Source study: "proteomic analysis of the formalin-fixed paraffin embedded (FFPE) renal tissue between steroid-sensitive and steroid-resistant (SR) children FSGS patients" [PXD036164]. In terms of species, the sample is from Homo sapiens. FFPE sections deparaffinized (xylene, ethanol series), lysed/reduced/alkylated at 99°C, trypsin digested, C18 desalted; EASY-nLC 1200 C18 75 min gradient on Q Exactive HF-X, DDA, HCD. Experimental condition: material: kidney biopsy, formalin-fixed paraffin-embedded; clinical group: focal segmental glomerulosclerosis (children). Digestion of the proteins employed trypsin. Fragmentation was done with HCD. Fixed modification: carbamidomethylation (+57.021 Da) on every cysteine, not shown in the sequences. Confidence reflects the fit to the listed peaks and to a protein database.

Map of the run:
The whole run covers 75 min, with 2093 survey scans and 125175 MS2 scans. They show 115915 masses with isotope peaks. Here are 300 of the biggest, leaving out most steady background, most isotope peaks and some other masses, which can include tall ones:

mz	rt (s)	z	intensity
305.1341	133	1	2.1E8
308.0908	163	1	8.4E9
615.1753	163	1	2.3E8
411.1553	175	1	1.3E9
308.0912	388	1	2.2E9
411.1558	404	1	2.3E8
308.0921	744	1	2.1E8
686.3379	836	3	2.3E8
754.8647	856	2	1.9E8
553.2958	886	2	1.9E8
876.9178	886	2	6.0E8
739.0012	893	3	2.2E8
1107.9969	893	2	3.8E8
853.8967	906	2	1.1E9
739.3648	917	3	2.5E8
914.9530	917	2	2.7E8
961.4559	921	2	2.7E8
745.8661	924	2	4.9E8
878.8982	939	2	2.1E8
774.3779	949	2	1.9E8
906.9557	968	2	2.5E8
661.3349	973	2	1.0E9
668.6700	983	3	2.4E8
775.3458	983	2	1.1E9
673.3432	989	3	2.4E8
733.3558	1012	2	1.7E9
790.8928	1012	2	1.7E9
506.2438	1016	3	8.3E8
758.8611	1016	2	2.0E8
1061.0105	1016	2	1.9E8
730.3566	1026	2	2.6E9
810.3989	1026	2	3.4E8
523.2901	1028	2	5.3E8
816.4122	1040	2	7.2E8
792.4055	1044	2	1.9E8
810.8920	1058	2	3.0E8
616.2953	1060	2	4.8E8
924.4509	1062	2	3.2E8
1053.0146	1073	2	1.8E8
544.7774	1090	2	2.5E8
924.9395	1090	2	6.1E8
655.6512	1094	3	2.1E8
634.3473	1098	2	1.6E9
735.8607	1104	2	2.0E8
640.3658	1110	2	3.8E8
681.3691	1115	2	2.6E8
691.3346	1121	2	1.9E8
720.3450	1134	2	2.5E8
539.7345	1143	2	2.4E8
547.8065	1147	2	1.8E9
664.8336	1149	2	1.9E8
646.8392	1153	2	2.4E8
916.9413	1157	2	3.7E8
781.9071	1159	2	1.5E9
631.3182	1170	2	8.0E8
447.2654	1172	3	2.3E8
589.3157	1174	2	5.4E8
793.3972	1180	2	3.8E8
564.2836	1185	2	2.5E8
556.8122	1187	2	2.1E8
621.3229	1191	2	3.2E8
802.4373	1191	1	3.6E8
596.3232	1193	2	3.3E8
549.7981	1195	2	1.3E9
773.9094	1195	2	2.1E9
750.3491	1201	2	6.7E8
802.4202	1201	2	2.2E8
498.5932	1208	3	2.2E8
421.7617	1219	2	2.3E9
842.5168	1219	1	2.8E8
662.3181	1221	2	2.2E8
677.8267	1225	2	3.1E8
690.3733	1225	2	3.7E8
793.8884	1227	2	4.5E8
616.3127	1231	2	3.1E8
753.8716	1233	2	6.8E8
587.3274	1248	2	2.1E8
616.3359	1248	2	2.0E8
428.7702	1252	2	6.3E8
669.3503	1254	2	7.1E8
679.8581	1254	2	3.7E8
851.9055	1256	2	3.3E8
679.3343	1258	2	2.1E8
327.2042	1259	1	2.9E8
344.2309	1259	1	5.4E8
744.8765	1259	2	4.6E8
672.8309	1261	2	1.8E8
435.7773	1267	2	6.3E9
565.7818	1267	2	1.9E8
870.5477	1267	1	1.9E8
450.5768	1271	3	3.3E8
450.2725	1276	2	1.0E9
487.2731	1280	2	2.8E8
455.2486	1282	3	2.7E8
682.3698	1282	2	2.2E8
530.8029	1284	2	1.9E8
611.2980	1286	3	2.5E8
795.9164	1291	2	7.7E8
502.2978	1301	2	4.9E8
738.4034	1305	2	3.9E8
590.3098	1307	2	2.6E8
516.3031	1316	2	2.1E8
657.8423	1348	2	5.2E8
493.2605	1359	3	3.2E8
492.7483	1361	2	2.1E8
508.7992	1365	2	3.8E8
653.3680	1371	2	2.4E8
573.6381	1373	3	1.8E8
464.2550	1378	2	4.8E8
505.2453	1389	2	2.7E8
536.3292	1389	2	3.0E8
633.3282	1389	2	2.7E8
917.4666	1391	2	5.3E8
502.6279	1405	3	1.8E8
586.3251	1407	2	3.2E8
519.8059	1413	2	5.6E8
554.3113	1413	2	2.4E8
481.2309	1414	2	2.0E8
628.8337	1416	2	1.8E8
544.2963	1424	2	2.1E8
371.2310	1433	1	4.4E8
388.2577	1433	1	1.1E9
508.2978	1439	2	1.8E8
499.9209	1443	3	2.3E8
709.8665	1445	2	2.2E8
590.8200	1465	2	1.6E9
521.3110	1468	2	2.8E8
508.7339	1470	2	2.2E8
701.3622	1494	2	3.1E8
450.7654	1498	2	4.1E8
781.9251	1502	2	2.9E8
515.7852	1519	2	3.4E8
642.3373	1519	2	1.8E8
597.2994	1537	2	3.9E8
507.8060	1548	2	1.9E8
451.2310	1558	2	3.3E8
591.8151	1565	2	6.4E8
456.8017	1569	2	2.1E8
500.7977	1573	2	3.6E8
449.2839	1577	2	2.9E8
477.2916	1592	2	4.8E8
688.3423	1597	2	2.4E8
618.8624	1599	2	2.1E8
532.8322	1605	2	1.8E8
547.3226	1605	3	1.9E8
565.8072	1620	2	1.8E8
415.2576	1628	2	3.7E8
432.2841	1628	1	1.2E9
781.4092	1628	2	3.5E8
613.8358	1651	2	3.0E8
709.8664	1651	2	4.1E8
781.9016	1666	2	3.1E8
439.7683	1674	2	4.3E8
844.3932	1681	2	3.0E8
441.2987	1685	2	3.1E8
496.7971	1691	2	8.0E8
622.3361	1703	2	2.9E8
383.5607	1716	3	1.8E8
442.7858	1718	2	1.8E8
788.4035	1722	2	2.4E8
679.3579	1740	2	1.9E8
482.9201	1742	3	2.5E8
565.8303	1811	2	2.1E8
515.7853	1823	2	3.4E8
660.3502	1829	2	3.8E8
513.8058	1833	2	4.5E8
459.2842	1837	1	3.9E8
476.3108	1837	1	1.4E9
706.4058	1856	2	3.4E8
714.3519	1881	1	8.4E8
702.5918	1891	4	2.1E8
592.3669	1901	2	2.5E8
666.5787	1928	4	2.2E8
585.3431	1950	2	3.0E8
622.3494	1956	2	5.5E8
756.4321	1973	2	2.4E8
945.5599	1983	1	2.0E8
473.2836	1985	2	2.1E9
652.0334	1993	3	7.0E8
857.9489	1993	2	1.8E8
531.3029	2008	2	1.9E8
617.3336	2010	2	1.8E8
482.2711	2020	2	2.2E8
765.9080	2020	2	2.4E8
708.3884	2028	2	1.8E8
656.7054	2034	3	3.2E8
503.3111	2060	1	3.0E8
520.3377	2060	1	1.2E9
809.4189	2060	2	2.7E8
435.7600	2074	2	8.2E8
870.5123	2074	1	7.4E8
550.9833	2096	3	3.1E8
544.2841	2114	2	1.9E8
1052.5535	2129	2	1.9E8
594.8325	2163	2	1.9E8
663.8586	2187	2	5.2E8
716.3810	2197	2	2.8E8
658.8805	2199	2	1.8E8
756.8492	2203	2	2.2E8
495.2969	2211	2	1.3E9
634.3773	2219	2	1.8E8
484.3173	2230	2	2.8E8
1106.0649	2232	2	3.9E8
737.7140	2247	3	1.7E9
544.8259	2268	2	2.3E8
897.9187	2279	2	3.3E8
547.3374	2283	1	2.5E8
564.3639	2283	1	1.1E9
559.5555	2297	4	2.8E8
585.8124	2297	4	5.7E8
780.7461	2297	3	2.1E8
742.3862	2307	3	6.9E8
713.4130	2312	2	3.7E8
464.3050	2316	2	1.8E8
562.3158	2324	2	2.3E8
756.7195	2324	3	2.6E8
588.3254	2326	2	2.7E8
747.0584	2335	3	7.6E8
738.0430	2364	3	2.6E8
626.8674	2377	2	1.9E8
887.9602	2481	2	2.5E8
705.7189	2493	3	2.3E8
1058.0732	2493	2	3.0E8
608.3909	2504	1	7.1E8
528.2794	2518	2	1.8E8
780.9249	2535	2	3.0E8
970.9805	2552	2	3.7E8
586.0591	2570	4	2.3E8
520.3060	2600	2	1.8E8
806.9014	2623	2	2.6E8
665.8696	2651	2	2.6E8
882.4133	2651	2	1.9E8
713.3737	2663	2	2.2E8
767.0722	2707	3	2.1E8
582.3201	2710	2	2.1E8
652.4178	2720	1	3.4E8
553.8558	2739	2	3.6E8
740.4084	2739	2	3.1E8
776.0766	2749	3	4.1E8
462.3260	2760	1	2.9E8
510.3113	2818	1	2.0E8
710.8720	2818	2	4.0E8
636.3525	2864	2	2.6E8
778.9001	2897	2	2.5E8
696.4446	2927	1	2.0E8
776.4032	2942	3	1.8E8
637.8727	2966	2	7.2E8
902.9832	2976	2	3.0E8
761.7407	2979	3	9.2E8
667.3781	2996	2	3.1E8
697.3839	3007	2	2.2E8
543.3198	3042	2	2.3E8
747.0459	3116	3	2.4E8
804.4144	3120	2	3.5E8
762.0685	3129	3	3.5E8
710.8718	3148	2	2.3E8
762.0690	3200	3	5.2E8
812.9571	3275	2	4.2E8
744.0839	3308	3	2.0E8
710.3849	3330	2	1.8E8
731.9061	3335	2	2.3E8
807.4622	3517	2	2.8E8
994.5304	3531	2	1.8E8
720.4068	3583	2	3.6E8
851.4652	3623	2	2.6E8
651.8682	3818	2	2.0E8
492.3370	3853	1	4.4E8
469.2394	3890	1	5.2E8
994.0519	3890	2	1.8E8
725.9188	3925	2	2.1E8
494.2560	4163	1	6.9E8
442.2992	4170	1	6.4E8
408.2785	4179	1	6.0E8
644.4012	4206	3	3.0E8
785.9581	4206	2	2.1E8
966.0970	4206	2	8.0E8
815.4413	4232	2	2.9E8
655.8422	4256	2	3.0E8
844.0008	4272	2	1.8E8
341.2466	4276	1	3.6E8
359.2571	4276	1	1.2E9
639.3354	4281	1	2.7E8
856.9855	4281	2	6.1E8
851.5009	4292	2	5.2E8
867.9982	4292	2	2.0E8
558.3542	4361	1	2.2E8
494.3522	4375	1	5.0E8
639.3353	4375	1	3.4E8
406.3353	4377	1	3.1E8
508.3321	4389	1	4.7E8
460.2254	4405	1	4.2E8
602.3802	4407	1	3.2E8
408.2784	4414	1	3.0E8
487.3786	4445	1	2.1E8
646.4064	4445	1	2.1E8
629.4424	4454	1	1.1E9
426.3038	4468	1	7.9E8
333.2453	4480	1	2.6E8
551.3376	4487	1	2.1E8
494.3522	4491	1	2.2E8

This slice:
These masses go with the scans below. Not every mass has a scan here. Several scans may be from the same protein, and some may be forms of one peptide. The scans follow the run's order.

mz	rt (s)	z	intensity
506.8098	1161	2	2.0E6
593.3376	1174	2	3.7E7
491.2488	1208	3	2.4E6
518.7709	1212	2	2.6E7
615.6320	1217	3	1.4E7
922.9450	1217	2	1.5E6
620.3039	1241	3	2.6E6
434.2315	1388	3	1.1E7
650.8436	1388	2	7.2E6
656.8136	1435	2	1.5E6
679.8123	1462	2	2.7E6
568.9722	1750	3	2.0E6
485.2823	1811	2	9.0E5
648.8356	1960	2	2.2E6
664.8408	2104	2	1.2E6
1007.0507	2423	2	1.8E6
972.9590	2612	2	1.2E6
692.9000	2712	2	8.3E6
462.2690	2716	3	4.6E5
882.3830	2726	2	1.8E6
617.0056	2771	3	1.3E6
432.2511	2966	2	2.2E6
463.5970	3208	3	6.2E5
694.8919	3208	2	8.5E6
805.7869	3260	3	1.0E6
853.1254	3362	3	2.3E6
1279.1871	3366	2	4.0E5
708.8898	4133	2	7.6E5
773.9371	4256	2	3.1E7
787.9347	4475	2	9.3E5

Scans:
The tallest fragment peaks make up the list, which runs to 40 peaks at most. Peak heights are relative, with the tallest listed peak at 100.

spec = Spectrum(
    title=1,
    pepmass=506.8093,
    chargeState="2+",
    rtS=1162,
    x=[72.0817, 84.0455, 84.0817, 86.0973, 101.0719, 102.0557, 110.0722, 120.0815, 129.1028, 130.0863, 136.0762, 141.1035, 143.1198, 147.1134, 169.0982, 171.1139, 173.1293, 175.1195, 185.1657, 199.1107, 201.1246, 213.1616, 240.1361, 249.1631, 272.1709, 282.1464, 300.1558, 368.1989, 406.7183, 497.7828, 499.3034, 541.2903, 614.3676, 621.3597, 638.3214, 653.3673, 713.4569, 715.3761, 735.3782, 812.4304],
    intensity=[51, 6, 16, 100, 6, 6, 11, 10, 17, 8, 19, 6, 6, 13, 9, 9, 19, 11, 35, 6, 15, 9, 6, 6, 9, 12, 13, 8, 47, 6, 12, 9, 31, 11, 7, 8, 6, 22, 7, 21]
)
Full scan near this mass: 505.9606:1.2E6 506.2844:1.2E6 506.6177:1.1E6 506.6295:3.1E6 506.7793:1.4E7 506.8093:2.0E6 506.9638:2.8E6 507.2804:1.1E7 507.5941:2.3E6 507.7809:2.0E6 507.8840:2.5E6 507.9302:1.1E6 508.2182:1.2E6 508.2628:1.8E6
Suggested sequence: KNRSLAAPR, 90%
Annotation:
| m/z | ion |
|---|---|
| 84.08 | imm K-NH3 |
| 86.10 | imm L/I |
| 175.12 | y1 |
| 199.11 | y4-NH3²⁺ |
| 240.14 | AAP internal |
| 272.17 | y2 |
| 614.37 | y6 |
| 653.37 | b6-NH3 |

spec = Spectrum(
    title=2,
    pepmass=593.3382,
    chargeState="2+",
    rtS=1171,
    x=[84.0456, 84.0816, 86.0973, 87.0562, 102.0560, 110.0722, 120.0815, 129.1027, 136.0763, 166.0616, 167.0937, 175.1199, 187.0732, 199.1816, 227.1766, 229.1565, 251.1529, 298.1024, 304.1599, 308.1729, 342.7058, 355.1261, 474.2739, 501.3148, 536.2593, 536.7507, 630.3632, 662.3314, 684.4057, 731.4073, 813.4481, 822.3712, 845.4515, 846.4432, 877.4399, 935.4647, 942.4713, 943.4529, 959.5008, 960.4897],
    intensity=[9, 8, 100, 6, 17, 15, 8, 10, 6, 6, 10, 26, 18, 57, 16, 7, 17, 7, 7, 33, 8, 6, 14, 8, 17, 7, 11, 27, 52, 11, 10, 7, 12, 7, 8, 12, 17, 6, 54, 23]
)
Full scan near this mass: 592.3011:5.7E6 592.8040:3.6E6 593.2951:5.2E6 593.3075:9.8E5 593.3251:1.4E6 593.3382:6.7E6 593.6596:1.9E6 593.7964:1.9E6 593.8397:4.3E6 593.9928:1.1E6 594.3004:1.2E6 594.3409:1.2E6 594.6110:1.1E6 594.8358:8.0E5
Suggested sequence: IINNTENLVR, 99%
Annotation:
| m/z | ion |
|---|---|
| 84.05 | imm E-H2O |
| 86.10 | imm L/I |
| 87.06 | imm N |
| 102.06 | imm E |
| 175.12 | y1 |
| 199.18 | a2 |
| 227.18 | b2 |
| 501.31 | y4 |
| 630.36 | y5 |
| 731.41 | y6 |
| 845.45 | y7 |
| 942.47 | y8-NH3 |
| 959.50 | y8 |

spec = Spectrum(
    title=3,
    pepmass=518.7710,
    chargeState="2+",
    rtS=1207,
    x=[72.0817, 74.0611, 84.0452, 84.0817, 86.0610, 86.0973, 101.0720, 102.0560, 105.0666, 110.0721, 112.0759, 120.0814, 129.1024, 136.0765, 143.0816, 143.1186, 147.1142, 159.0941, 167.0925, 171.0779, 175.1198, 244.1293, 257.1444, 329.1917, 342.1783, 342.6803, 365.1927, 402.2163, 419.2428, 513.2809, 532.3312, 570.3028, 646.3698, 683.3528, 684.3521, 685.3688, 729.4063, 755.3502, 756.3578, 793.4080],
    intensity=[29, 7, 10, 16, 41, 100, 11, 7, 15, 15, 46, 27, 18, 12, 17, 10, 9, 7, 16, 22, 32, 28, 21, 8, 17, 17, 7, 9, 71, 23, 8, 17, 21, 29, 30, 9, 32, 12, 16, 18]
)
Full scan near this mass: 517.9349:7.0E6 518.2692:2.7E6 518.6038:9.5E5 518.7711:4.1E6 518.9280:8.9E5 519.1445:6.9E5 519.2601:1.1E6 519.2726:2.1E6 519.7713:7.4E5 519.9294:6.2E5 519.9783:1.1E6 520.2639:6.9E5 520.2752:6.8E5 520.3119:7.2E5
Suggested sequence: SK(+27.99)M(+15.99)NIPFR, 50%; else (+27.99)-SKM(+15.99)NIPFR, 40%
Too few site-determining ions to place the modification firmly.
Annotation, assuming the first:
| m/z | ion |
|---|---|
| 86.10 | imm L/I |
| 120.08 | imm F |
| 175.12 | y1 |
| 244.13 | b2 |
| 402.22 | y3-NH3 |
| 419.24 | y3 |
| 532.33 | y4 |
| 646.37 | y5 |
| 729.41 | y6-CH4SO |
| 793.41 | y6 |

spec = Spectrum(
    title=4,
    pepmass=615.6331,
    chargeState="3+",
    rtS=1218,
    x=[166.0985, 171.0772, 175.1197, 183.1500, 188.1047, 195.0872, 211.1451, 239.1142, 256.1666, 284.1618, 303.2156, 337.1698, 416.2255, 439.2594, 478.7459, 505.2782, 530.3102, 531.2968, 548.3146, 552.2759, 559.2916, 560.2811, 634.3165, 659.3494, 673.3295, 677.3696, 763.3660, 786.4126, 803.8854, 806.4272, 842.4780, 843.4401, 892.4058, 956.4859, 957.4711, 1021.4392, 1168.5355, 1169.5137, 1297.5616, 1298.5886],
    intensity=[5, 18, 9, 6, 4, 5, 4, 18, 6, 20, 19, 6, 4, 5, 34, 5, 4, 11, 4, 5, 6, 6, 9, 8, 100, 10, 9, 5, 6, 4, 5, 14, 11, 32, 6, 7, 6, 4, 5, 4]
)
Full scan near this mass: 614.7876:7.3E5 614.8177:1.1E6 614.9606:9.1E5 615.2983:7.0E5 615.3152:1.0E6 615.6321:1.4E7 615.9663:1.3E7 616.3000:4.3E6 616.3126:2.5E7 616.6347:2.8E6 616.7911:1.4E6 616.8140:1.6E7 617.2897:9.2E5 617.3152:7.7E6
Suggested sequence: HTPLVEFEEEESDKR, 99%
Annotation:
| m/z | ion |
|---|---|
| 175.12 | y1 |
| 239.11 | b2 |
| 303.22 | y2 |
| 439.26 | PLVE internal |
| 505.28 | y4 |
| 530.31 | b5-H2O |
| 548.31 | b5 |
| 634.32 | y5 |
| 659.35 | b6-H2O |
| 677.37 | b6 |
| 763.37 | y6 |
| 803.89 | y13²⁺ |
| 806.43 | b7-H2O |
| 892.41 | y7 |
| 1021.44 | y8 |
| 1297.56 | y10 |

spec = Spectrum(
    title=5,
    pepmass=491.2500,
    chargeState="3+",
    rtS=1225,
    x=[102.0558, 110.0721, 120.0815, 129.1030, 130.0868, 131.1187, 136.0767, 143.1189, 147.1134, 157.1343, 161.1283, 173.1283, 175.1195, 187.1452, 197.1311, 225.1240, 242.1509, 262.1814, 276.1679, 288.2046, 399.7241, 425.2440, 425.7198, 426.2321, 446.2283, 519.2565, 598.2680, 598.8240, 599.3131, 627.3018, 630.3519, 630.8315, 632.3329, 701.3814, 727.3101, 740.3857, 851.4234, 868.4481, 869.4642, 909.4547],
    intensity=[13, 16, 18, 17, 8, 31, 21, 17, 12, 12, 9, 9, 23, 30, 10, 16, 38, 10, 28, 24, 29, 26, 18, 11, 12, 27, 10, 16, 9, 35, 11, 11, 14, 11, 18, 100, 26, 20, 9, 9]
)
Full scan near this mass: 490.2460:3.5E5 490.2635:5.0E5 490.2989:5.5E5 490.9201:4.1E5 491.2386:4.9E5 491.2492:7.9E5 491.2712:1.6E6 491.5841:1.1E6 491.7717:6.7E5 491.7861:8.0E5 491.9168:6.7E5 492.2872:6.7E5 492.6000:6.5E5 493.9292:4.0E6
Suggested sequence: HLEM(+15.99)AEILGADTR, 99%
Annotation:
| m/z | ion |
|---|---|
| 102.06 | imm E |
| 110.07 | imm H |
| 175.12 | y1 |
| 276.17 | y2 |
| 519.26 | y5 |
| 598.27 | b5 |
| 632.33 | y6 |
| 727.31 | b6 |

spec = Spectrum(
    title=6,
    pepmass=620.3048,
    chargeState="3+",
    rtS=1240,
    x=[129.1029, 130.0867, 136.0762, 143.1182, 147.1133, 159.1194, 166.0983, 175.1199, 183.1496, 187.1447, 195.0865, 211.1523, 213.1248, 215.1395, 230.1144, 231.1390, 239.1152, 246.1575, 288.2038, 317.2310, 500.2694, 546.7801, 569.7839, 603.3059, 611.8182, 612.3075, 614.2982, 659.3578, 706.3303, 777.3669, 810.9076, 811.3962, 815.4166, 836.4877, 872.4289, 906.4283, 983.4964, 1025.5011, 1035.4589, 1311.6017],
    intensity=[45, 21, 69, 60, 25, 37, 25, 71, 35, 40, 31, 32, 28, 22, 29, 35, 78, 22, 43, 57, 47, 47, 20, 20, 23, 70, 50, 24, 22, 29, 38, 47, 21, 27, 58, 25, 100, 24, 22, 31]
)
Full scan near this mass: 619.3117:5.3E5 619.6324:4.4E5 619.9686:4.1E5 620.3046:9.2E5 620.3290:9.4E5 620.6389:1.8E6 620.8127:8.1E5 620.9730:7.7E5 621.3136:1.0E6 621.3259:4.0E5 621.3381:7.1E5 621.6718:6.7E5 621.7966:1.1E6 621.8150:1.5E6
Suggested sequence: HTPLVEFEEEESDK(+14.02)R, 40%
Annotation:
| m/z | ion |
|---|---|
| 159.12 | y2²⁺ |
| 175.12 | y1 |
| 239.12 | b2 |
| 317.23 | y2 |
| 614.30 | precursor-H2O³⁺ |
| 659.36 | b6-H2O |
| 906.43 | y7 |
| 1035.46 | y8 |

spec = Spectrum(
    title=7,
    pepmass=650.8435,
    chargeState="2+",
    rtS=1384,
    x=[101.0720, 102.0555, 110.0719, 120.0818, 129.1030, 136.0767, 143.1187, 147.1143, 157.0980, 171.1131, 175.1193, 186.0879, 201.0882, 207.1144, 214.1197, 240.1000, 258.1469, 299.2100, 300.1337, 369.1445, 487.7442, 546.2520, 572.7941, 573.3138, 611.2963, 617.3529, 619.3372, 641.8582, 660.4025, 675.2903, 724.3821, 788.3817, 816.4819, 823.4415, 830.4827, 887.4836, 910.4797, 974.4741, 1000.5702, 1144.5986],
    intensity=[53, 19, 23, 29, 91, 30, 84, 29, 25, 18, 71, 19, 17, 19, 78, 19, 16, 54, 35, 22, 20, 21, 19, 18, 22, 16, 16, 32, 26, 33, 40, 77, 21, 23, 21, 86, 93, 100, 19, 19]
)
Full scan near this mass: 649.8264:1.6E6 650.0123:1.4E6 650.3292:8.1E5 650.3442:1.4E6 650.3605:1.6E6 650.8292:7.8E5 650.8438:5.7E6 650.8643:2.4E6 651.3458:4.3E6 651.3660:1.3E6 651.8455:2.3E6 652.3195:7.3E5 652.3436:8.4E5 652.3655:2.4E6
Suggested sequence: GVGISVLEM(+15.99)SHR, 99%
Annotation:
| m/z | ion |
|---|---|
| 102.06 | imm E |
| 110.07 | imm H |
| 129.10 | a2 |
| 157.10 | b2 |
| 175.12 | y1 |
| 214.12 | b3 |
| 258.15 | GIS internal |
| 487.74 | y8²⁺ |
| 546.25 | y4 |
| 572.79 | y10²⁺ |
| 611.30 | y5-CH4SO |
| 675.29 | y5 |
| 724.38 | y6-CH4SO |
| 788.38 | y6 |
| 823.44 | y7-CH4SO |
| 910.48 | y8-CH4SO |
| 974.47 | y8 |
| 1144.60 | y10 |

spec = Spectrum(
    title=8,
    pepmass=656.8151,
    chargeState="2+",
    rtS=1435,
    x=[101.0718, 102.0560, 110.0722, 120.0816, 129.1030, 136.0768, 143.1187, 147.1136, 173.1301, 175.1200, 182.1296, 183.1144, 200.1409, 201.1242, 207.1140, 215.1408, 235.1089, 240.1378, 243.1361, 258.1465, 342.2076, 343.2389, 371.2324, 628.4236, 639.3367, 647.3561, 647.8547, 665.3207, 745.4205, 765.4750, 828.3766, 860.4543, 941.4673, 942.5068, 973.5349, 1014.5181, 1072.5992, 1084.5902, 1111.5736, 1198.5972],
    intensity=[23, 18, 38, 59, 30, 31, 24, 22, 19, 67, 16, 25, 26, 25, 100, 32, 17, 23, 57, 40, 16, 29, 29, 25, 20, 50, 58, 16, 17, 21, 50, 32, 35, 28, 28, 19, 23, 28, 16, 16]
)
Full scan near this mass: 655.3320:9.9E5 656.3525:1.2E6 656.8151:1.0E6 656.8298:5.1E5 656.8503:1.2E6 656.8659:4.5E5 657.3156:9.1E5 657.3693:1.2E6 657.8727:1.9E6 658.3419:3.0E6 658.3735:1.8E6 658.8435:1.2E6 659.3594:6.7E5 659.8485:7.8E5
Suggested sequence: no confident match

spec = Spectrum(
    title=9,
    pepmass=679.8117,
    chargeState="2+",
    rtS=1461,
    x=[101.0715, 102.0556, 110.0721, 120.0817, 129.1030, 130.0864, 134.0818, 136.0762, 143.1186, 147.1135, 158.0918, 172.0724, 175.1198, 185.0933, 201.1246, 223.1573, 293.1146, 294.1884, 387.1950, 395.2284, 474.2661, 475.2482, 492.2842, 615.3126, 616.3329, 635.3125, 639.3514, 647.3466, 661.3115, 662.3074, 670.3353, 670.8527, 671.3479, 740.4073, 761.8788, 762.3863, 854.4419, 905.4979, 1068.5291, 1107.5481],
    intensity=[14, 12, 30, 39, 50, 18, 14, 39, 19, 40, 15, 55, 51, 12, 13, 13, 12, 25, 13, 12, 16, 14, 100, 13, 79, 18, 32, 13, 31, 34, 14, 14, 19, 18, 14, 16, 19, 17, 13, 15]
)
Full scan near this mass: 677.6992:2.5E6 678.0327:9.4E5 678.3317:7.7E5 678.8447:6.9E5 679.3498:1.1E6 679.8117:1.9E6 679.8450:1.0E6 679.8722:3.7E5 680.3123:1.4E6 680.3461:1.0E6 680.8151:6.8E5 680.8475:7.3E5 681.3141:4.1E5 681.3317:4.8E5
Suggested sequence: GNADM(+15.99)NTFPTFK, 99%
Annotation:
| m/z | ion |
|---|---|
| 120.08 | imm F |
| 129.10 | y1-H2O |
| 130.09 | y1-NH3 |
| 147.11 | y1 |
| 172.07 | b2 |
| 395.23 | y3 |
| 474.27 | y4-H2O |
| 492.28 | y4 |
| 639.35 | y5 |
| 740.41 | y6 |
| 854.44 | y7 |

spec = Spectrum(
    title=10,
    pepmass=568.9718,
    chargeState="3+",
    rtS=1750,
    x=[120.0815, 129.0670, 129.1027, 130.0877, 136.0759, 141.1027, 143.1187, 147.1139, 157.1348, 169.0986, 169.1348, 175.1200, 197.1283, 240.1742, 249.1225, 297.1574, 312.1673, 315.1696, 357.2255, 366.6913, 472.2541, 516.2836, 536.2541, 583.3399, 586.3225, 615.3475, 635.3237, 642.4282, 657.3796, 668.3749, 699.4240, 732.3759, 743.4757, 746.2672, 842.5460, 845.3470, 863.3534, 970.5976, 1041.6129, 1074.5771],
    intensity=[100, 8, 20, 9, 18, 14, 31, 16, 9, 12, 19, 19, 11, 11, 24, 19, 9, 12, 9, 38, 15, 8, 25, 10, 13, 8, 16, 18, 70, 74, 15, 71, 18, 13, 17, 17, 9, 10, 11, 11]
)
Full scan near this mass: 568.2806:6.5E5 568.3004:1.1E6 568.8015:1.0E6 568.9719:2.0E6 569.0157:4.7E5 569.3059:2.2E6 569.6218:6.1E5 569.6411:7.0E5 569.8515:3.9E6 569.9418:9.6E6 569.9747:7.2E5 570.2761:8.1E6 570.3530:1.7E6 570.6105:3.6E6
Suggested sequence: FEDPK(+14.02)FEVIEK(+14.02)PQA, 25%; else FEDPK(+14.02)FEVIE(+14.02)KPQA, 10%
Too few site-determining ions to place the modification firmly.
Annotation, assuming the first:
| m/z | ion |
|---|---|
| 120.08 | imm F |
| 249.12 | a2 |
| 297.16 | y3-H2O |
| 315.17 | y3 |
| 516.28 | PK(+14.02)FE internal |
| 586.32 | y5 |
| 615.35 | PK(+14.02)FEV internal |
| 657.38 | y11²⁺ |
| 1074.58 | y9 |

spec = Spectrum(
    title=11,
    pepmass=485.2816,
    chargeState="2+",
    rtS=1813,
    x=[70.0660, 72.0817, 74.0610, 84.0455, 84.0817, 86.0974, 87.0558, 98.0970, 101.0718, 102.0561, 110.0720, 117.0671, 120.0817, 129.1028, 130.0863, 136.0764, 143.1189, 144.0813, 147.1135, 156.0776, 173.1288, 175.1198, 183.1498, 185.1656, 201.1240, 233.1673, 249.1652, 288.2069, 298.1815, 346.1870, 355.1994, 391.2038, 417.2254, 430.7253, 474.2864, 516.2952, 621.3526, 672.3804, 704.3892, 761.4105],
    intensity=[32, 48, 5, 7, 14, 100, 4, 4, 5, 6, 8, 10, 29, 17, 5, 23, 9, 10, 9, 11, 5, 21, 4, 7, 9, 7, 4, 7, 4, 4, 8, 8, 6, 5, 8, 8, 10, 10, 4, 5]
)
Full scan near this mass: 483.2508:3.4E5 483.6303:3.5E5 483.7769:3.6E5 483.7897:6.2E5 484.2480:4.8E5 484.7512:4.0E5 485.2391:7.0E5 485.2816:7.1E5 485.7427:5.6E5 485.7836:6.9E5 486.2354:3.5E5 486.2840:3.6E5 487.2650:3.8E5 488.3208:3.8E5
Suggested sequence: (+27.99)-AVVGVVAGGGR, 85%
Annotation:
| m/z | ion |
|---|---|
| 72.08 | imm V |
| 175.12 | y1 |
| 298.18 | b3 |
| 346.19 | y4 |
| 355.20 | b4 |
| 417.23 | y5 |
| 516.30 | y6 |
| 672.38 | y8 |

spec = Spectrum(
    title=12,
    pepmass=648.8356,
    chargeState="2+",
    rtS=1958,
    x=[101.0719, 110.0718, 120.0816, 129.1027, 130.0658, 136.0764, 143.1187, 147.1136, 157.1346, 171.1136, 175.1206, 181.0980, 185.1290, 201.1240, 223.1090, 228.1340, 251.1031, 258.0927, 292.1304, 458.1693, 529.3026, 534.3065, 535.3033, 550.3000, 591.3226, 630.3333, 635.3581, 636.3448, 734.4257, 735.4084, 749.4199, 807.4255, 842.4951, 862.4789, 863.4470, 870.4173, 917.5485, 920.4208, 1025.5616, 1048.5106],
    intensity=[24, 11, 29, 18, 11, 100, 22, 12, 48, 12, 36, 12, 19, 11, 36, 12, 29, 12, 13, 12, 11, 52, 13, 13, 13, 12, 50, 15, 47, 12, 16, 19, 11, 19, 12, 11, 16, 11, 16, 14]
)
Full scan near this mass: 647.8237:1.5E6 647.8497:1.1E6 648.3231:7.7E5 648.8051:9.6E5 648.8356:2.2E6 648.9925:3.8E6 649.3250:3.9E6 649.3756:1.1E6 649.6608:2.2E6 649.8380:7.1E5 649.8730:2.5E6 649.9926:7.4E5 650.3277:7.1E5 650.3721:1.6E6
Suggested sequence: ALDTM(+15.99)NFDIIK, 90%
Annotation:
| m/z | ion |
|---|---|
| 120.08 | imm F |
| 129.10 | y1-H2O |
| 147.11 | y1 |
| 157.13 | a2 |
| 185.13 | b2 |
| 749.42 | y6 |

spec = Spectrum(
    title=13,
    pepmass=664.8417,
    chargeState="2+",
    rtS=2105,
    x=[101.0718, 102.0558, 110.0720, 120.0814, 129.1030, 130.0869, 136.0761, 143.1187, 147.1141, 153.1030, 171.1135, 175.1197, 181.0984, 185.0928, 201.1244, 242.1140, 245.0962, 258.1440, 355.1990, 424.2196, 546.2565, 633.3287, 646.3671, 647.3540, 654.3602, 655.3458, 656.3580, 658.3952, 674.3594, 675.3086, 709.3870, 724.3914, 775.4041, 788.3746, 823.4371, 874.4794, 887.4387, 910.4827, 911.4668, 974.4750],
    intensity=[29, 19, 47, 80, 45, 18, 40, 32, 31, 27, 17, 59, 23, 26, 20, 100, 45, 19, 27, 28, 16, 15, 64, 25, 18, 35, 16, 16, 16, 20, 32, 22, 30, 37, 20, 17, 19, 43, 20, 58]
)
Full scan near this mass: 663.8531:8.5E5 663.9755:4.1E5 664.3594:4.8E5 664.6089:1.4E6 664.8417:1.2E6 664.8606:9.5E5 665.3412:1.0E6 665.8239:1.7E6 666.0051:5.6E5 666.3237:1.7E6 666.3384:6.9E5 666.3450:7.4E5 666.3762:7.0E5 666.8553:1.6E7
Compared with scan 7, the neutral mass is about 28.00 Da heavier. Recurring here: that scan's y1, y6 and y8. Shifted by that mass: that scan's b2 to 185.09, b3 to 242.11.
Suggested sequence: (+27.99)-GVGISVLEM(+15.99)SHR, 80%
Annotation:
| m/z | ion |
|---|---|
| 102.06 | imm E |
| 110.07 | imm H |
| 175.12 | y1 |
| 185.09 | b2 |
| 242.11 | b3 |
| 258.14 | GIS internal |
| 355.20 | b4 |
| 424.22 | b5-H2O |
| 788.37 | y6 |
| 887.44 | y7 |
| 910.48 | y8-CH4SO |
| 974.48 | y8 |

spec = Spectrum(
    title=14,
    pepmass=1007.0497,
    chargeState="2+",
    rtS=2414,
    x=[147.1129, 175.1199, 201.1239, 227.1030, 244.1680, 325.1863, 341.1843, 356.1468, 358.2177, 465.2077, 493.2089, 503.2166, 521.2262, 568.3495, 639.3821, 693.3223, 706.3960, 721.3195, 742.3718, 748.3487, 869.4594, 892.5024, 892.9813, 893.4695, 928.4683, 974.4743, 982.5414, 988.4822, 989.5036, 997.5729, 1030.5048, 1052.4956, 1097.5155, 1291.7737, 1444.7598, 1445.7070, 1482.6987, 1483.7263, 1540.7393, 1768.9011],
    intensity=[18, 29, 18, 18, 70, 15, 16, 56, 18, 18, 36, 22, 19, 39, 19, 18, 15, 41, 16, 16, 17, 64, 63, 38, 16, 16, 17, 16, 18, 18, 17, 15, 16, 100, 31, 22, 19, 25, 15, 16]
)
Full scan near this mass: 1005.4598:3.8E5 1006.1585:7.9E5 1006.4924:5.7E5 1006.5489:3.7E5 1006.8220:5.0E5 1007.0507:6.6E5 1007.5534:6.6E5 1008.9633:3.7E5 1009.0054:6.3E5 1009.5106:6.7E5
Suggested sequence: unknown

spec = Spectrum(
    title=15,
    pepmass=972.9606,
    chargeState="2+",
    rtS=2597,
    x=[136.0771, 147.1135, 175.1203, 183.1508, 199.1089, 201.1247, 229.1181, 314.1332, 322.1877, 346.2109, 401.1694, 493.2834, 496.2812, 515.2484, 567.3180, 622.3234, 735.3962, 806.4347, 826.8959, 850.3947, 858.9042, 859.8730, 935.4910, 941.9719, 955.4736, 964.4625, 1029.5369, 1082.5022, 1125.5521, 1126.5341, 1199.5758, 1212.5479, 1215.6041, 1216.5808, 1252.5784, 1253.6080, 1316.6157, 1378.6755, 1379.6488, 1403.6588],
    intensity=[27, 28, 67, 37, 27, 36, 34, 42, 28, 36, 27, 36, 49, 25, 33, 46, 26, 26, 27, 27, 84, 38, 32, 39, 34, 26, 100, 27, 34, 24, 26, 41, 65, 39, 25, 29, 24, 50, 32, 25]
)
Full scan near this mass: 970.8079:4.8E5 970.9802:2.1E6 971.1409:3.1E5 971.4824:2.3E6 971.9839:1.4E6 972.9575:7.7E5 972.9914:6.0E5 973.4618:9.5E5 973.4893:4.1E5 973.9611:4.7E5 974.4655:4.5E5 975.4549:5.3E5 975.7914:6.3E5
Suggested sequence: VEPTDSSFM(+15.99)EAIEFAQK, 99%
Annotation:
| m/z | ion |
|---|---|
| 147.11 | y1 |
| 201.12 | a2 |
| 229.12 | b2 |
| 346.21 | y3 |
| 401.17 | PTDS internal |
| 493.28 | y4 |
| 622.32 | y5 |
| 735.40 | y6 |
| 806.43 | y7 |
| 826.90 | y15-CH4SO²⁺ |
| 850.39 | y15-NH3²⁺ |
| 858.90 | y15²⁺ |
| 935.49 | y8 |
| 1082.50 | y9 |
| 1212.55 | y10-NH3 |
| 1316.62 | y11 |
| 1403.66 | y12 |

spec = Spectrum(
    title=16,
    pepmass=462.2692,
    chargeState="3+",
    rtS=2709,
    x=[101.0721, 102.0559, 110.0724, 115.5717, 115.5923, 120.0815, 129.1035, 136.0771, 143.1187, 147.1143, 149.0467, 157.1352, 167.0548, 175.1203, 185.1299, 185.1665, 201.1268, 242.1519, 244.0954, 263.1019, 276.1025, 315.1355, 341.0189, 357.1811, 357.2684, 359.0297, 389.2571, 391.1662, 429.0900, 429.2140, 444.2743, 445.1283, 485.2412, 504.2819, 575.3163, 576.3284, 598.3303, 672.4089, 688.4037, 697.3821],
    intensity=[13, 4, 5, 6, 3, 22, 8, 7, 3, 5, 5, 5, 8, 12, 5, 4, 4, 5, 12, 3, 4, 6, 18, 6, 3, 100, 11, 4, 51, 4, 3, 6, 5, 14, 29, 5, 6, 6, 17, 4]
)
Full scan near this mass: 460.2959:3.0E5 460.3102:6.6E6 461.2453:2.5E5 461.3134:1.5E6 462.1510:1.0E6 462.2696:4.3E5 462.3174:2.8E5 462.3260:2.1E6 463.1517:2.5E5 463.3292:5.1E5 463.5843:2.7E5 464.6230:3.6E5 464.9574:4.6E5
Suggested sequence: IQDAGLVLADTLR, 99%
Annotation:
| m/z | ion |
|---|---|
| 101.07 | imm Q |
| 175.12 | y1 |
| 242.15 | b2 |
| 244.10 | DAG internal |
| 357.18 | b3 |
| 389.26 | y3 |
| 485.24 | b5 |
| 504.28 | y4 |
| 575.32 | y5 |
| 598.33 | b6 |
| 688.40 | y6 |
| 697.38 | b7 |

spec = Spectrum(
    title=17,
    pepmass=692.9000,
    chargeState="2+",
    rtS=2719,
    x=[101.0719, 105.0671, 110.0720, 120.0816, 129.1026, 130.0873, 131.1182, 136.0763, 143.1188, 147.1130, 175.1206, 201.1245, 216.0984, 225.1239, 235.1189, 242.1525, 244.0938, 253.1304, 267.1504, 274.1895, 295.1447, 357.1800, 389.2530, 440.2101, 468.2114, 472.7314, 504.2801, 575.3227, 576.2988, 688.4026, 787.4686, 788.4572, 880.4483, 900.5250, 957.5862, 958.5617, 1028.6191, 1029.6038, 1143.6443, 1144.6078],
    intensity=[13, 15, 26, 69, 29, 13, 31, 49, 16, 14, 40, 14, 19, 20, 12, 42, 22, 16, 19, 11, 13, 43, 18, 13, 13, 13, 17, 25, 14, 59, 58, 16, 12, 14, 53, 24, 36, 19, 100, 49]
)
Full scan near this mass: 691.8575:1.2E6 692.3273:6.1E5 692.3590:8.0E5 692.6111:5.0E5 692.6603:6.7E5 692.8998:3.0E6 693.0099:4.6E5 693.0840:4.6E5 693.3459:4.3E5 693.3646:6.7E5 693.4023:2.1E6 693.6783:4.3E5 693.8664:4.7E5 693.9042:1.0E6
The same neutral mass as scan 16, at another charge and at about the same time. The peaks in common include scan 16's b2, b3, y1, y3, y4, y5 and y6.
Suggested sequence: IQDAGLVLADTLR, 99%
Annotation:
| m/z | ion |
|---|---|
| 101.07 | imm Q |
| 175.12 | y1 |
| 216.10 | QD-CO internal |
| 225.12 | b2-NH3 |
| 242.15 | b2 |
| 244.09 | QD internal |
| 357.18 | b3 |
| 389.25 | y3 |
| 468.21 | b5-NH3 |
| 504.28 | y4 |
| 575.32 | y5 |
| 688.40 | y6 |
| 787.47 | y7 |
| 957.59 | y9 |
| 1028.62 | y10 |
| 1143.64 | y11 |

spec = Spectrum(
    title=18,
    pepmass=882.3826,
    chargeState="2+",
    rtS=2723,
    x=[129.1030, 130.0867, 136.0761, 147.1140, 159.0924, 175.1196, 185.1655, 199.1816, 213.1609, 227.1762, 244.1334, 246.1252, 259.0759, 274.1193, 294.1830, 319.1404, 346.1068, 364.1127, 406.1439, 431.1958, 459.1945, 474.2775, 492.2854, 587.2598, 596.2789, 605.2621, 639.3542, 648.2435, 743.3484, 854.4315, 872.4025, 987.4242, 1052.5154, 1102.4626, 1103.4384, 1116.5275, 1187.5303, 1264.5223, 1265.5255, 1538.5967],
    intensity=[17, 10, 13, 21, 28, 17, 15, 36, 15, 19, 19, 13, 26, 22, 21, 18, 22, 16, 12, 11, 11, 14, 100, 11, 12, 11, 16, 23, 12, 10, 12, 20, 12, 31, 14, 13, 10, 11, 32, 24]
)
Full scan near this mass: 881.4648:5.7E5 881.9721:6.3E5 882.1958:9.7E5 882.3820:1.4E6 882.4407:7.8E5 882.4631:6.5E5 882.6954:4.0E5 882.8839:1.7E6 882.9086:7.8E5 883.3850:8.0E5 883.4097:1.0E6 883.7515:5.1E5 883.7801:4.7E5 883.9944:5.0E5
Against scan 9, the neutral mass is about 405.14 Da heavier. The peaks in common include scan 9's y1, y4, y5 and y7.
Suggested sequence: (-17.03)-QM(+15.99)FGNADM(+15.99)NTFPTFK, 99%
Annotation:
| m/z | ion |
|---|---|
| 129.10 | y1-H2O |
| 130.09 | y1-NH3 |
| 147.11 | y1 |
| 259.08 | b2 |
| 294.18 | y2 |
| 319.14 | FGN internal |
| 406.14 | b3 |
| 474.28 | y4-H2O |
| 492.29 | y4 |
| 639.35 | y5 |
| 648.24 | b6 |
| 854.43 | y7 |
| 1052.52 | y9-CH4SO |
| 1187.53 | y10 |

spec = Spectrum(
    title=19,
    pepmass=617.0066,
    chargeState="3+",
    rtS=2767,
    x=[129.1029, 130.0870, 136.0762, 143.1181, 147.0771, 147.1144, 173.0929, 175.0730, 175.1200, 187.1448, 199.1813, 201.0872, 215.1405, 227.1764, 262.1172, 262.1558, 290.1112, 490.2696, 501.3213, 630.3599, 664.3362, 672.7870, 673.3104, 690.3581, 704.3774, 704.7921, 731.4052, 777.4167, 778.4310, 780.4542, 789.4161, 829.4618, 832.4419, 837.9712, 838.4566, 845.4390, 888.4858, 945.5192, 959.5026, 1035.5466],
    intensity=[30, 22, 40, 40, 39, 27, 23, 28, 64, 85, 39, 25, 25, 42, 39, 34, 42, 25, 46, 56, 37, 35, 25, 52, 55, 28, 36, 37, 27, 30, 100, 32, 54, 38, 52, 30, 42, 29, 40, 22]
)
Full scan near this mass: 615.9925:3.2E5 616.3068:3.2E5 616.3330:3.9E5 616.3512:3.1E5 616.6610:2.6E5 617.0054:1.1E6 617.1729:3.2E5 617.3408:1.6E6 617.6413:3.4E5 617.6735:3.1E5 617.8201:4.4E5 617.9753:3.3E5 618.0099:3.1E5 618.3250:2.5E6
Relative to scan 2, the neutral mass is about 663.34 Da heavier. The peaks in common include scan 2's y1, y4, y5, y6, y7 and y8.
Suggested sequence: SSDFAK(+28.03)IINNTENLVR, 85%
Annotation:
| m/z | ion |
|---|---|
| 147.08 | a2 |
| 175.07 | b2 |
| 175.12 | y1 |
| 490.27 | DFAK(+28.03) internal |
| 501.32 | y4 |
| 630.36 | y5 |
| 664.34 | b6 |
| 731.41 | y6 |
| 777.42 | b7 |
| 780.45 | y13²⁺ |
| 829.46 | y14-NH3²⁺ |
| 837.97 | y14²⁺ |
| 845.44 | y7 |
| 959.50 | y8 |

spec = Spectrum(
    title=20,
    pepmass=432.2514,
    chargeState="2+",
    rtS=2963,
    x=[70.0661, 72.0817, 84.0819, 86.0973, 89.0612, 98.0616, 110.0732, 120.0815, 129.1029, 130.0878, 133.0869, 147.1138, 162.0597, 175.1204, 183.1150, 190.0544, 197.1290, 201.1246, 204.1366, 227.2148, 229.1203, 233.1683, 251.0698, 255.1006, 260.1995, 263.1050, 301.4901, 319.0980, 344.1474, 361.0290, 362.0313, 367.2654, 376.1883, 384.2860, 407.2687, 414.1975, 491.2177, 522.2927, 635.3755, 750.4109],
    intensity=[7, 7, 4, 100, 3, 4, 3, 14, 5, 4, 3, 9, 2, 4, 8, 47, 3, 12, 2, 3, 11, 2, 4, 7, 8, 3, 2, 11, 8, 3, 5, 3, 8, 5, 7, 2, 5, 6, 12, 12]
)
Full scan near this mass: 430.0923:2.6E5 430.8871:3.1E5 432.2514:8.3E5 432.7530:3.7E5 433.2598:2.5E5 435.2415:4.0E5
Suggested sequence: LDDLFLK, 80%; else LDLDFLK, 10%
Different peptides fit this precursor.
Annotation, assuming the first:
| m/z | ion |
|---|---|
| 84.08 | imm K-NH3 |
| 86.10 | imm L/I |
| 120.08 | imm F |
| 129.10 | y1-H2O |
| 130.09 | y1-NH3 |
| 147.11 | y1 |
| 201.12 | a2 |
| 229.12 | b2 |
| 260.20 | y2 |
| 344.15 | b3 |
| 376.19 | DLF internal |
| 407.27 | y3 |
| 491.22 | DDLF internal |
| 635.38 | y5 |
| 750.41 | y6 |

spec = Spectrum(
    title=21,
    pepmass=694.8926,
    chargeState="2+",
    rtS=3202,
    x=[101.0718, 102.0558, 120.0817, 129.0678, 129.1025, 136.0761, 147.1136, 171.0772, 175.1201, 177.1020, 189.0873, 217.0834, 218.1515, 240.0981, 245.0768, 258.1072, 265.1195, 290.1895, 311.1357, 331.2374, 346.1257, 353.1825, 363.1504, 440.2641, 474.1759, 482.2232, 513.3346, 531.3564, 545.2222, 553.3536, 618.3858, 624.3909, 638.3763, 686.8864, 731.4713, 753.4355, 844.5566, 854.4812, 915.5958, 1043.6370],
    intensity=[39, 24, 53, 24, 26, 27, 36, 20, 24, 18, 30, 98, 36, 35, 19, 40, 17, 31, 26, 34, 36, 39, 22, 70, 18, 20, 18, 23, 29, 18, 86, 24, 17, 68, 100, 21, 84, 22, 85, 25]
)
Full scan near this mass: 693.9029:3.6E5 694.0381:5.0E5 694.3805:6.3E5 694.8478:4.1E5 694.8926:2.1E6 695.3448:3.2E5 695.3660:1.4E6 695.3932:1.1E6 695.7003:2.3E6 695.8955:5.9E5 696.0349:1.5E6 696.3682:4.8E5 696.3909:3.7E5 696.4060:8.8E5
Suggested sequence: TDEQALLSSILAK, 99%
Annotation:
| m/z | ion |
|---|---|
| 101.07 | imm Q |
| 102.06 | imm E |
| 129.10 | y1-H2O |
| 147.11 | y1 |
| 189.09 | a2 |
| 217.08 | b2 |
| 218.15 | y2 |
| 245.08 | DE internal |
| 331.24 | y3 |
| 346.13 | b3 |
| 513.33 | y5-H2O |
| 531.36 | y5 |
| 545.22 | b5 |
| 618.39 | y6 |
| 731.47 | y7 |
| 844.56 | y8 |
| 915.60 | y9 |
| 1043.64 | y10 |

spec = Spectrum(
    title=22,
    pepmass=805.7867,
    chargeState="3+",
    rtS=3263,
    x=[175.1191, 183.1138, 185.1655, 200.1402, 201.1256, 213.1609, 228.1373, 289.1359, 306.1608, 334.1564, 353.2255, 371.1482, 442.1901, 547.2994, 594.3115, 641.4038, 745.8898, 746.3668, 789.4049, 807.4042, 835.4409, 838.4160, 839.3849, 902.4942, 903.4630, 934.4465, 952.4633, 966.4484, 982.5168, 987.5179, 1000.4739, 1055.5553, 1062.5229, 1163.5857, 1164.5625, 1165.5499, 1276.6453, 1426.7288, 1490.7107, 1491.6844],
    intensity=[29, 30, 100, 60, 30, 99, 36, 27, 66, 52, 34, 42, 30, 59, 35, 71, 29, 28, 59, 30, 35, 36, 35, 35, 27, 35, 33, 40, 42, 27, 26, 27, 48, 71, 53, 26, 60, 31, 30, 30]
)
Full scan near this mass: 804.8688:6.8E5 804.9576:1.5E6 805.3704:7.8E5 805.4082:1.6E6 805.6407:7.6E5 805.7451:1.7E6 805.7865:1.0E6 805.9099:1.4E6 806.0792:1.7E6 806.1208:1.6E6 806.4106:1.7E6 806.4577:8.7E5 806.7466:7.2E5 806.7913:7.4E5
Suggested sequence: unidentified

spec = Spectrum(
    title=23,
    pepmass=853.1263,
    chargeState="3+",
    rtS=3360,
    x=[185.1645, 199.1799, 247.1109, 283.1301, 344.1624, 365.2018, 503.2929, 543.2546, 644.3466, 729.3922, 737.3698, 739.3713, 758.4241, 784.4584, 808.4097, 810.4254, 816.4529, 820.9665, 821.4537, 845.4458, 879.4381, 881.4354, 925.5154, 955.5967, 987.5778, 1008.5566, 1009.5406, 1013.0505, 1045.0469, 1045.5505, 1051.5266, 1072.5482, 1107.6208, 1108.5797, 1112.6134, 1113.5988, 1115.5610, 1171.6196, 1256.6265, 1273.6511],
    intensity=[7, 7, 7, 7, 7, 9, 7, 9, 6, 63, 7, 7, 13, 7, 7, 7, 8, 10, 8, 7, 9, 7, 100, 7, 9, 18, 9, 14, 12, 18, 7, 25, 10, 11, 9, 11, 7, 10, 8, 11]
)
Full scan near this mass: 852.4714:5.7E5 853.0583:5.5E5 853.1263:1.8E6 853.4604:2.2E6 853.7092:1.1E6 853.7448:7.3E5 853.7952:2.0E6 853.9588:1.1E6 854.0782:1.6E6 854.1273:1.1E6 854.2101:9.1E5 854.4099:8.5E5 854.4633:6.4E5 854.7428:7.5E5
Suggested sequence: LVTIM(+15.99)LANNETGIVM(+15.99)PVPEISQR, 90%
Annotation:
| m/z | ion |
|---|---|
| 185.16 | a2 |
| 247.11 | VM(+15.99) internal |
| 344.16 | VM(+15.99)P internal |
| 365.20 | y6²⁺ |
| 503.29 | y4 |
| 729.39 | y6 |
| 925.52 | y8 |
| 1008.56 | y9-CH4SO |
| 1072.55 | y9 |
| 1107.62 | y10-CH4SO |
| 1171.62 | y10 |
| 1256.63 | b12-NH3 |
| 1273.65 | b12 |

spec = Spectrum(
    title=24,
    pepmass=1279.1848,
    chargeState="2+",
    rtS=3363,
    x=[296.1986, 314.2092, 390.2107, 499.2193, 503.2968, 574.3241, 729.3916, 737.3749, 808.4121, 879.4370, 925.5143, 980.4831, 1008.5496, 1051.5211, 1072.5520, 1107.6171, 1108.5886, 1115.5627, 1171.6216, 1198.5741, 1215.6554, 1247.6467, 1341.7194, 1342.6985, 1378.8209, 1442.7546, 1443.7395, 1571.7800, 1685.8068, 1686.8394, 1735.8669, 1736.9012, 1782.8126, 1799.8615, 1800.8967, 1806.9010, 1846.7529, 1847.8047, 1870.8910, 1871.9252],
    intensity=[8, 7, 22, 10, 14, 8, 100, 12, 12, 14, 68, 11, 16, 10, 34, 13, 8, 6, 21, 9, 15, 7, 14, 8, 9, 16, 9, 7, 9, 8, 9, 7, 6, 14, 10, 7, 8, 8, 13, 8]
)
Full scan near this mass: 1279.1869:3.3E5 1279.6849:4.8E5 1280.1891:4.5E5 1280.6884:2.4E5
Same neutral mass as scan 23, in a different charge state and at about the same time. The peaks in common include that scan's y4, y6, y8, y9 and y10.
Suggested sequence: LVTIM(+15.99)LANNETGIVM(+15.99)PVPEISQR, 99%
Annotation:
| m/z | ion |
|---|---|
| 296.20 | b3-H2O |
| 314.21 | b3 |
| 390.21 | y3 |
| 503.30 | y4 |
| 574.32 | b5 |
| 729.39 | y6 |
| 925.51 | y8 |
| 1008.55 | y9-CH4SO |
| 1072.55 | y9 |
| 1107.62 | y10-CH4SO |
| 1115.56 | b10 |
| 1171.62 | y10 |
| 1341.72 | y12 |
| 1442.75 | y13 |

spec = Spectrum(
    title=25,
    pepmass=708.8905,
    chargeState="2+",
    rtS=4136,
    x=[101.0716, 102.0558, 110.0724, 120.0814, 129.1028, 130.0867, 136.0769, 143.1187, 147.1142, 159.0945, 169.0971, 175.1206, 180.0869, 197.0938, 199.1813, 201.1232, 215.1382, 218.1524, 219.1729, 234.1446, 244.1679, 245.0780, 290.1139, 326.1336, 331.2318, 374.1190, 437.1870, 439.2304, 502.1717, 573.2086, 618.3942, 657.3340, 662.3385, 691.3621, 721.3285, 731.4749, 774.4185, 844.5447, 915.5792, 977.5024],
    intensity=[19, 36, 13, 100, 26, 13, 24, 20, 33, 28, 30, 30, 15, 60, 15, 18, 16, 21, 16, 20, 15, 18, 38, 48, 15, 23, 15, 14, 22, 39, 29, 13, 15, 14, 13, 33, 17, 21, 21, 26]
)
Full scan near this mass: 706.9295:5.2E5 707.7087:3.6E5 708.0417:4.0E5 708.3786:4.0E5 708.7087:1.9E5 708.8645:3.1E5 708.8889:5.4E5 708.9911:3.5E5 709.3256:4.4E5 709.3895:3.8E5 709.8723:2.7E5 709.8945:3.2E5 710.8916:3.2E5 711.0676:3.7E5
Against scan 21, the neutral mass is about 28.00 Da heavier. Shared peaks include that scan's y1, y2, y3, y6, y7, y8 and y9. Shifted by that mass: that scan's b2 to 245.08, b3 to 374.12, b5 to 573.21.
Suggested sequence: (+27.99)-TDEQALLSSILAK, 90%
Annotation:
| m/z | ion |
|---|---|
| 101.07 | imm Q |
| 102.06 | a1 |
| 129.10 | y1-H2O |
| 130.09 | y1-NH3 |
| 147.11 | y1 |
| 201.12 | y2-NH3 |
| 218.15 | y2 |
| 245.08 | b2 |
| 331.23 | y3 |
| 374.12 | b3 |
| 502.17 | b4 |
| 573.21 | b5 |
| 618.39 | y6 |
| 731.47 | y7 |
| 844.54 | y8 |
| 915.58 | y9 |

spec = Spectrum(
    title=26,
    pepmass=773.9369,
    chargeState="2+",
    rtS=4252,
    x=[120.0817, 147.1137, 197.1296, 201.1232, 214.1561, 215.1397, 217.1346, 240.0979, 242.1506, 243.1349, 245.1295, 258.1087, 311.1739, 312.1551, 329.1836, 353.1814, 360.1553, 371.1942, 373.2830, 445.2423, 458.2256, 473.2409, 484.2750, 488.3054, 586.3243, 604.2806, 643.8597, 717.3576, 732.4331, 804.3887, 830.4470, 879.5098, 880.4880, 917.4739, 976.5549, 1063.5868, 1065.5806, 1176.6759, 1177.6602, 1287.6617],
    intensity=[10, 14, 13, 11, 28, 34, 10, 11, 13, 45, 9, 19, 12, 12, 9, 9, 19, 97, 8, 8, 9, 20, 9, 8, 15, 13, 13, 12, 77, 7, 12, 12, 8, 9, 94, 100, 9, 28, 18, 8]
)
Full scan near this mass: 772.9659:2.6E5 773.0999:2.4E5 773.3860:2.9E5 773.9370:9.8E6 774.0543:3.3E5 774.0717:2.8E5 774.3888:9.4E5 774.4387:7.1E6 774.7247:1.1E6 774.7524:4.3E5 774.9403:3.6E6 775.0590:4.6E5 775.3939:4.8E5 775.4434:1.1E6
Suggested sequence: LEQISPFPFDLIK, 99%
Annotation:
| m/z | ion |
|---|---|
| 120.08 | imm F |
| 147.11 | y1 |
| 201.12 | IS internal |
| 214.16 | QI-CO internal |
| 215.14 | a2 |
| 217.13 | PF-CO internal |
| 240.10 | EQ-H2O internal |
| 242.15 | QI internal |
| 243.13 | b2 |
| 245.13 | PF internal |
| 258.11 | EQ internal |
| 311.17 | QIS-H2O internal |
| 329.18 | QIS internal |
| 353.18 | b3-H2O |
| 360.16 | PFD internal |
| 371.19 | b3 |
| 373.28 | y3 |
| 458.23 | EQIS internal |
| 473.24 | PFDL internal |
| 484.28 | b4 |
| 488.31 | y4 |
| 586.32 | PFDLI internal |
| 604.28 | PFPFD internal |
| 643.86 | y11-H2O²⁺ |
| 732.43 | y6 |
| 879.51 | y7 |
| 976.55 | y8 |
| 1063.59 | y9 |
| 1176.68 | y10 |
| 1287.66 | b11 |

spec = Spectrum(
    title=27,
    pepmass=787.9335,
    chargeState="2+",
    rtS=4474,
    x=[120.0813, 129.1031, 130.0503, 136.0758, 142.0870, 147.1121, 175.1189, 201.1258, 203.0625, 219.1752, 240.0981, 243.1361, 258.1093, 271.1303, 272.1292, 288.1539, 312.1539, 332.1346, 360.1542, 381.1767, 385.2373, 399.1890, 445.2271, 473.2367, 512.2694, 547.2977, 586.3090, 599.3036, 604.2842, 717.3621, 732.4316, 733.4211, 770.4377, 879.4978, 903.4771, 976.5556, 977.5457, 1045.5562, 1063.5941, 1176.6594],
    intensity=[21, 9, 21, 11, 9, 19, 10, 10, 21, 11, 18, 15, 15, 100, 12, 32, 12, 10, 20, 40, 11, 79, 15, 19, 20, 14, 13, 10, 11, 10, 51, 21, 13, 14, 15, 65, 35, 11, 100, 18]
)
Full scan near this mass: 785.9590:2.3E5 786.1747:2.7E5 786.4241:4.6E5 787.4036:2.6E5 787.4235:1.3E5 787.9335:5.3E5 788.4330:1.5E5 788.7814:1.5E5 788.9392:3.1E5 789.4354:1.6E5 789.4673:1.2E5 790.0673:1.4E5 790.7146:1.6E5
Relative to scan 26, this peptide measures about 27.99 Da heavier. Recurring here: that scan's y1, y6, y7, y8, y9 and y10. Moved by the same mass: that scan's b2 to 271.13, b3 to 399.19, b4 to 512.27.
Suggested sequence: (+27.99)-LEQISPFPFDLIK, 85%
Annotation:
| m/z | ion |
|---|---|
| 120.08 | imm F |
| 129.10 | y1-H2O |
| 142.09 | b1 |
| 147.11 | y1 |
| 201.13 | IS internal |
| 240.10 | EQ-H2O internal |
| 243.14 | a2 |
| 258.11 | EQ internal |
| 271.13 | b2 |
| 360.15 | PFD internal |
| 381.18 | b3-H2O |
| 399.19 | b3 |
| 512.27 | b4 |
| 599.30 | b5 |
| 717.36 | PFPFDL internal |
| 732.43 | y6 |
| 879.50 | y7 |
| 976.56 | y8 |
| 1045.56 | y9-H2O |
| 1063.59 | y9 |
| 1176.66 | y10 |

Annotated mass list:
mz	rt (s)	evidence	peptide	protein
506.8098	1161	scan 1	KNRSLAAPR	FHL1
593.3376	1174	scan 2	IINNTENLVR	PSAT1
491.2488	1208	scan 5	HLEM(+15.99)AEILGADTR	ADHFE1
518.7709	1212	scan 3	SK(+27.99)M(+15.99)NIPFR (site uncertain)	PSAT1
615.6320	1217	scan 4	HTPLVEFEEEESDKR	MCCC1
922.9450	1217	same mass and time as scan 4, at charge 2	HTPLVEFEEEESDKR	MCCC1
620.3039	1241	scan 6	HTPLVEFEEEESDK(+14.02)R (only a guess)	MCCC1, if the peptide is right
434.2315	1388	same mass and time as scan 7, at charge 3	GVGISVLEM(+15.99)SHR	PSAT1
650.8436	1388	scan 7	GVGISVLEM(+15.99)SHR	PSAT1
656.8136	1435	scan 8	unassigned	-
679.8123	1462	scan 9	GNADM(+15.99)NTFPTFK	ATP5PF
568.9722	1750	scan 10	FEDPK(+14.02)FEVIEK(+14.02)PQA (only a guess)	ATP5PF, if the peptide is right
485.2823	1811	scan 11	(+27.99)-AVVGVVAGGGR	RPL8
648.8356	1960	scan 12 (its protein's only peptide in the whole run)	ALDTM(+15.99)NFDIIK	PABPC4L (rests on one peptide)
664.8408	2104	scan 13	(+27.99)-GVGISVLEM(+15.99)SHR (uncertain)	PSAT1, if the peptide is right
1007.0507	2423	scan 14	unassigned	-
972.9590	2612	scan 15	VEPTDSSFM(+15.99)EAIEFAQK	ADHFE1
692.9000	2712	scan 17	IQDAGLVLADTLR	ADHFE1
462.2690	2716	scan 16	IQDAGLVLADTLR	ADHFE1
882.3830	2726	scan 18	(-17.03)-QM(+15.99)FGNADM(+15.99)NTFPTFK	ATP5PF
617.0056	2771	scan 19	SSDFAK(+28.03)IINNTENLVR	PSAT1
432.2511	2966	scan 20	LDDLFLK (uncertain)	LRPPRC, if the peptide is right
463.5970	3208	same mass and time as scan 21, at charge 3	TDEQALLSSILAK	LAMTOR1
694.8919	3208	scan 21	TDEQALLSSILAK	LAMTOR1
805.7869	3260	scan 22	unassigned	-
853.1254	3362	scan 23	LVTIM(+15.99)LANNETGIVM(+15.99)PVPEISQR	SCLY
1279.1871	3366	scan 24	LVTIM(+15.99)LANNETGIVM(+15.99)PVPEISQR	SCLY
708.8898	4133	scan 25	(+27.99)-TDEQALLSSILAK	LAMTOR1
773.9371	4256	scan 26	LEQISPFPFDLIK	OGDHL
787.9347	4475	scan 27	(+27.99)-LEQISPFPFDLIK	OGDHL

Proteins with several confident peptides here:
- Scans 2, 3, 7 and 19: 4 peptides of Phosphoserine aminotransferase (PSAT1, Q9Y617). These scans cover residues 34-61 and 299-306 of its 370 residues. Scan 13 may belong here too.
- Scans 5, 15, 16 and 17: 3 peptides of Hydroxyacid-oxoacid transhydrogenase, mitochondrial (ADHFE1, Q8IWW8). These scans cover residues 112-128, 380-392 and 396-408 of its 467 residues.
- Scans 9 and 18: 2 peptides of ATP synthase peripheral stalk subunit F6, mitochondrial (ATP5PF, P18859). These scans cover residues 80-94 of its 108 residues. Scan 10 may belong here too.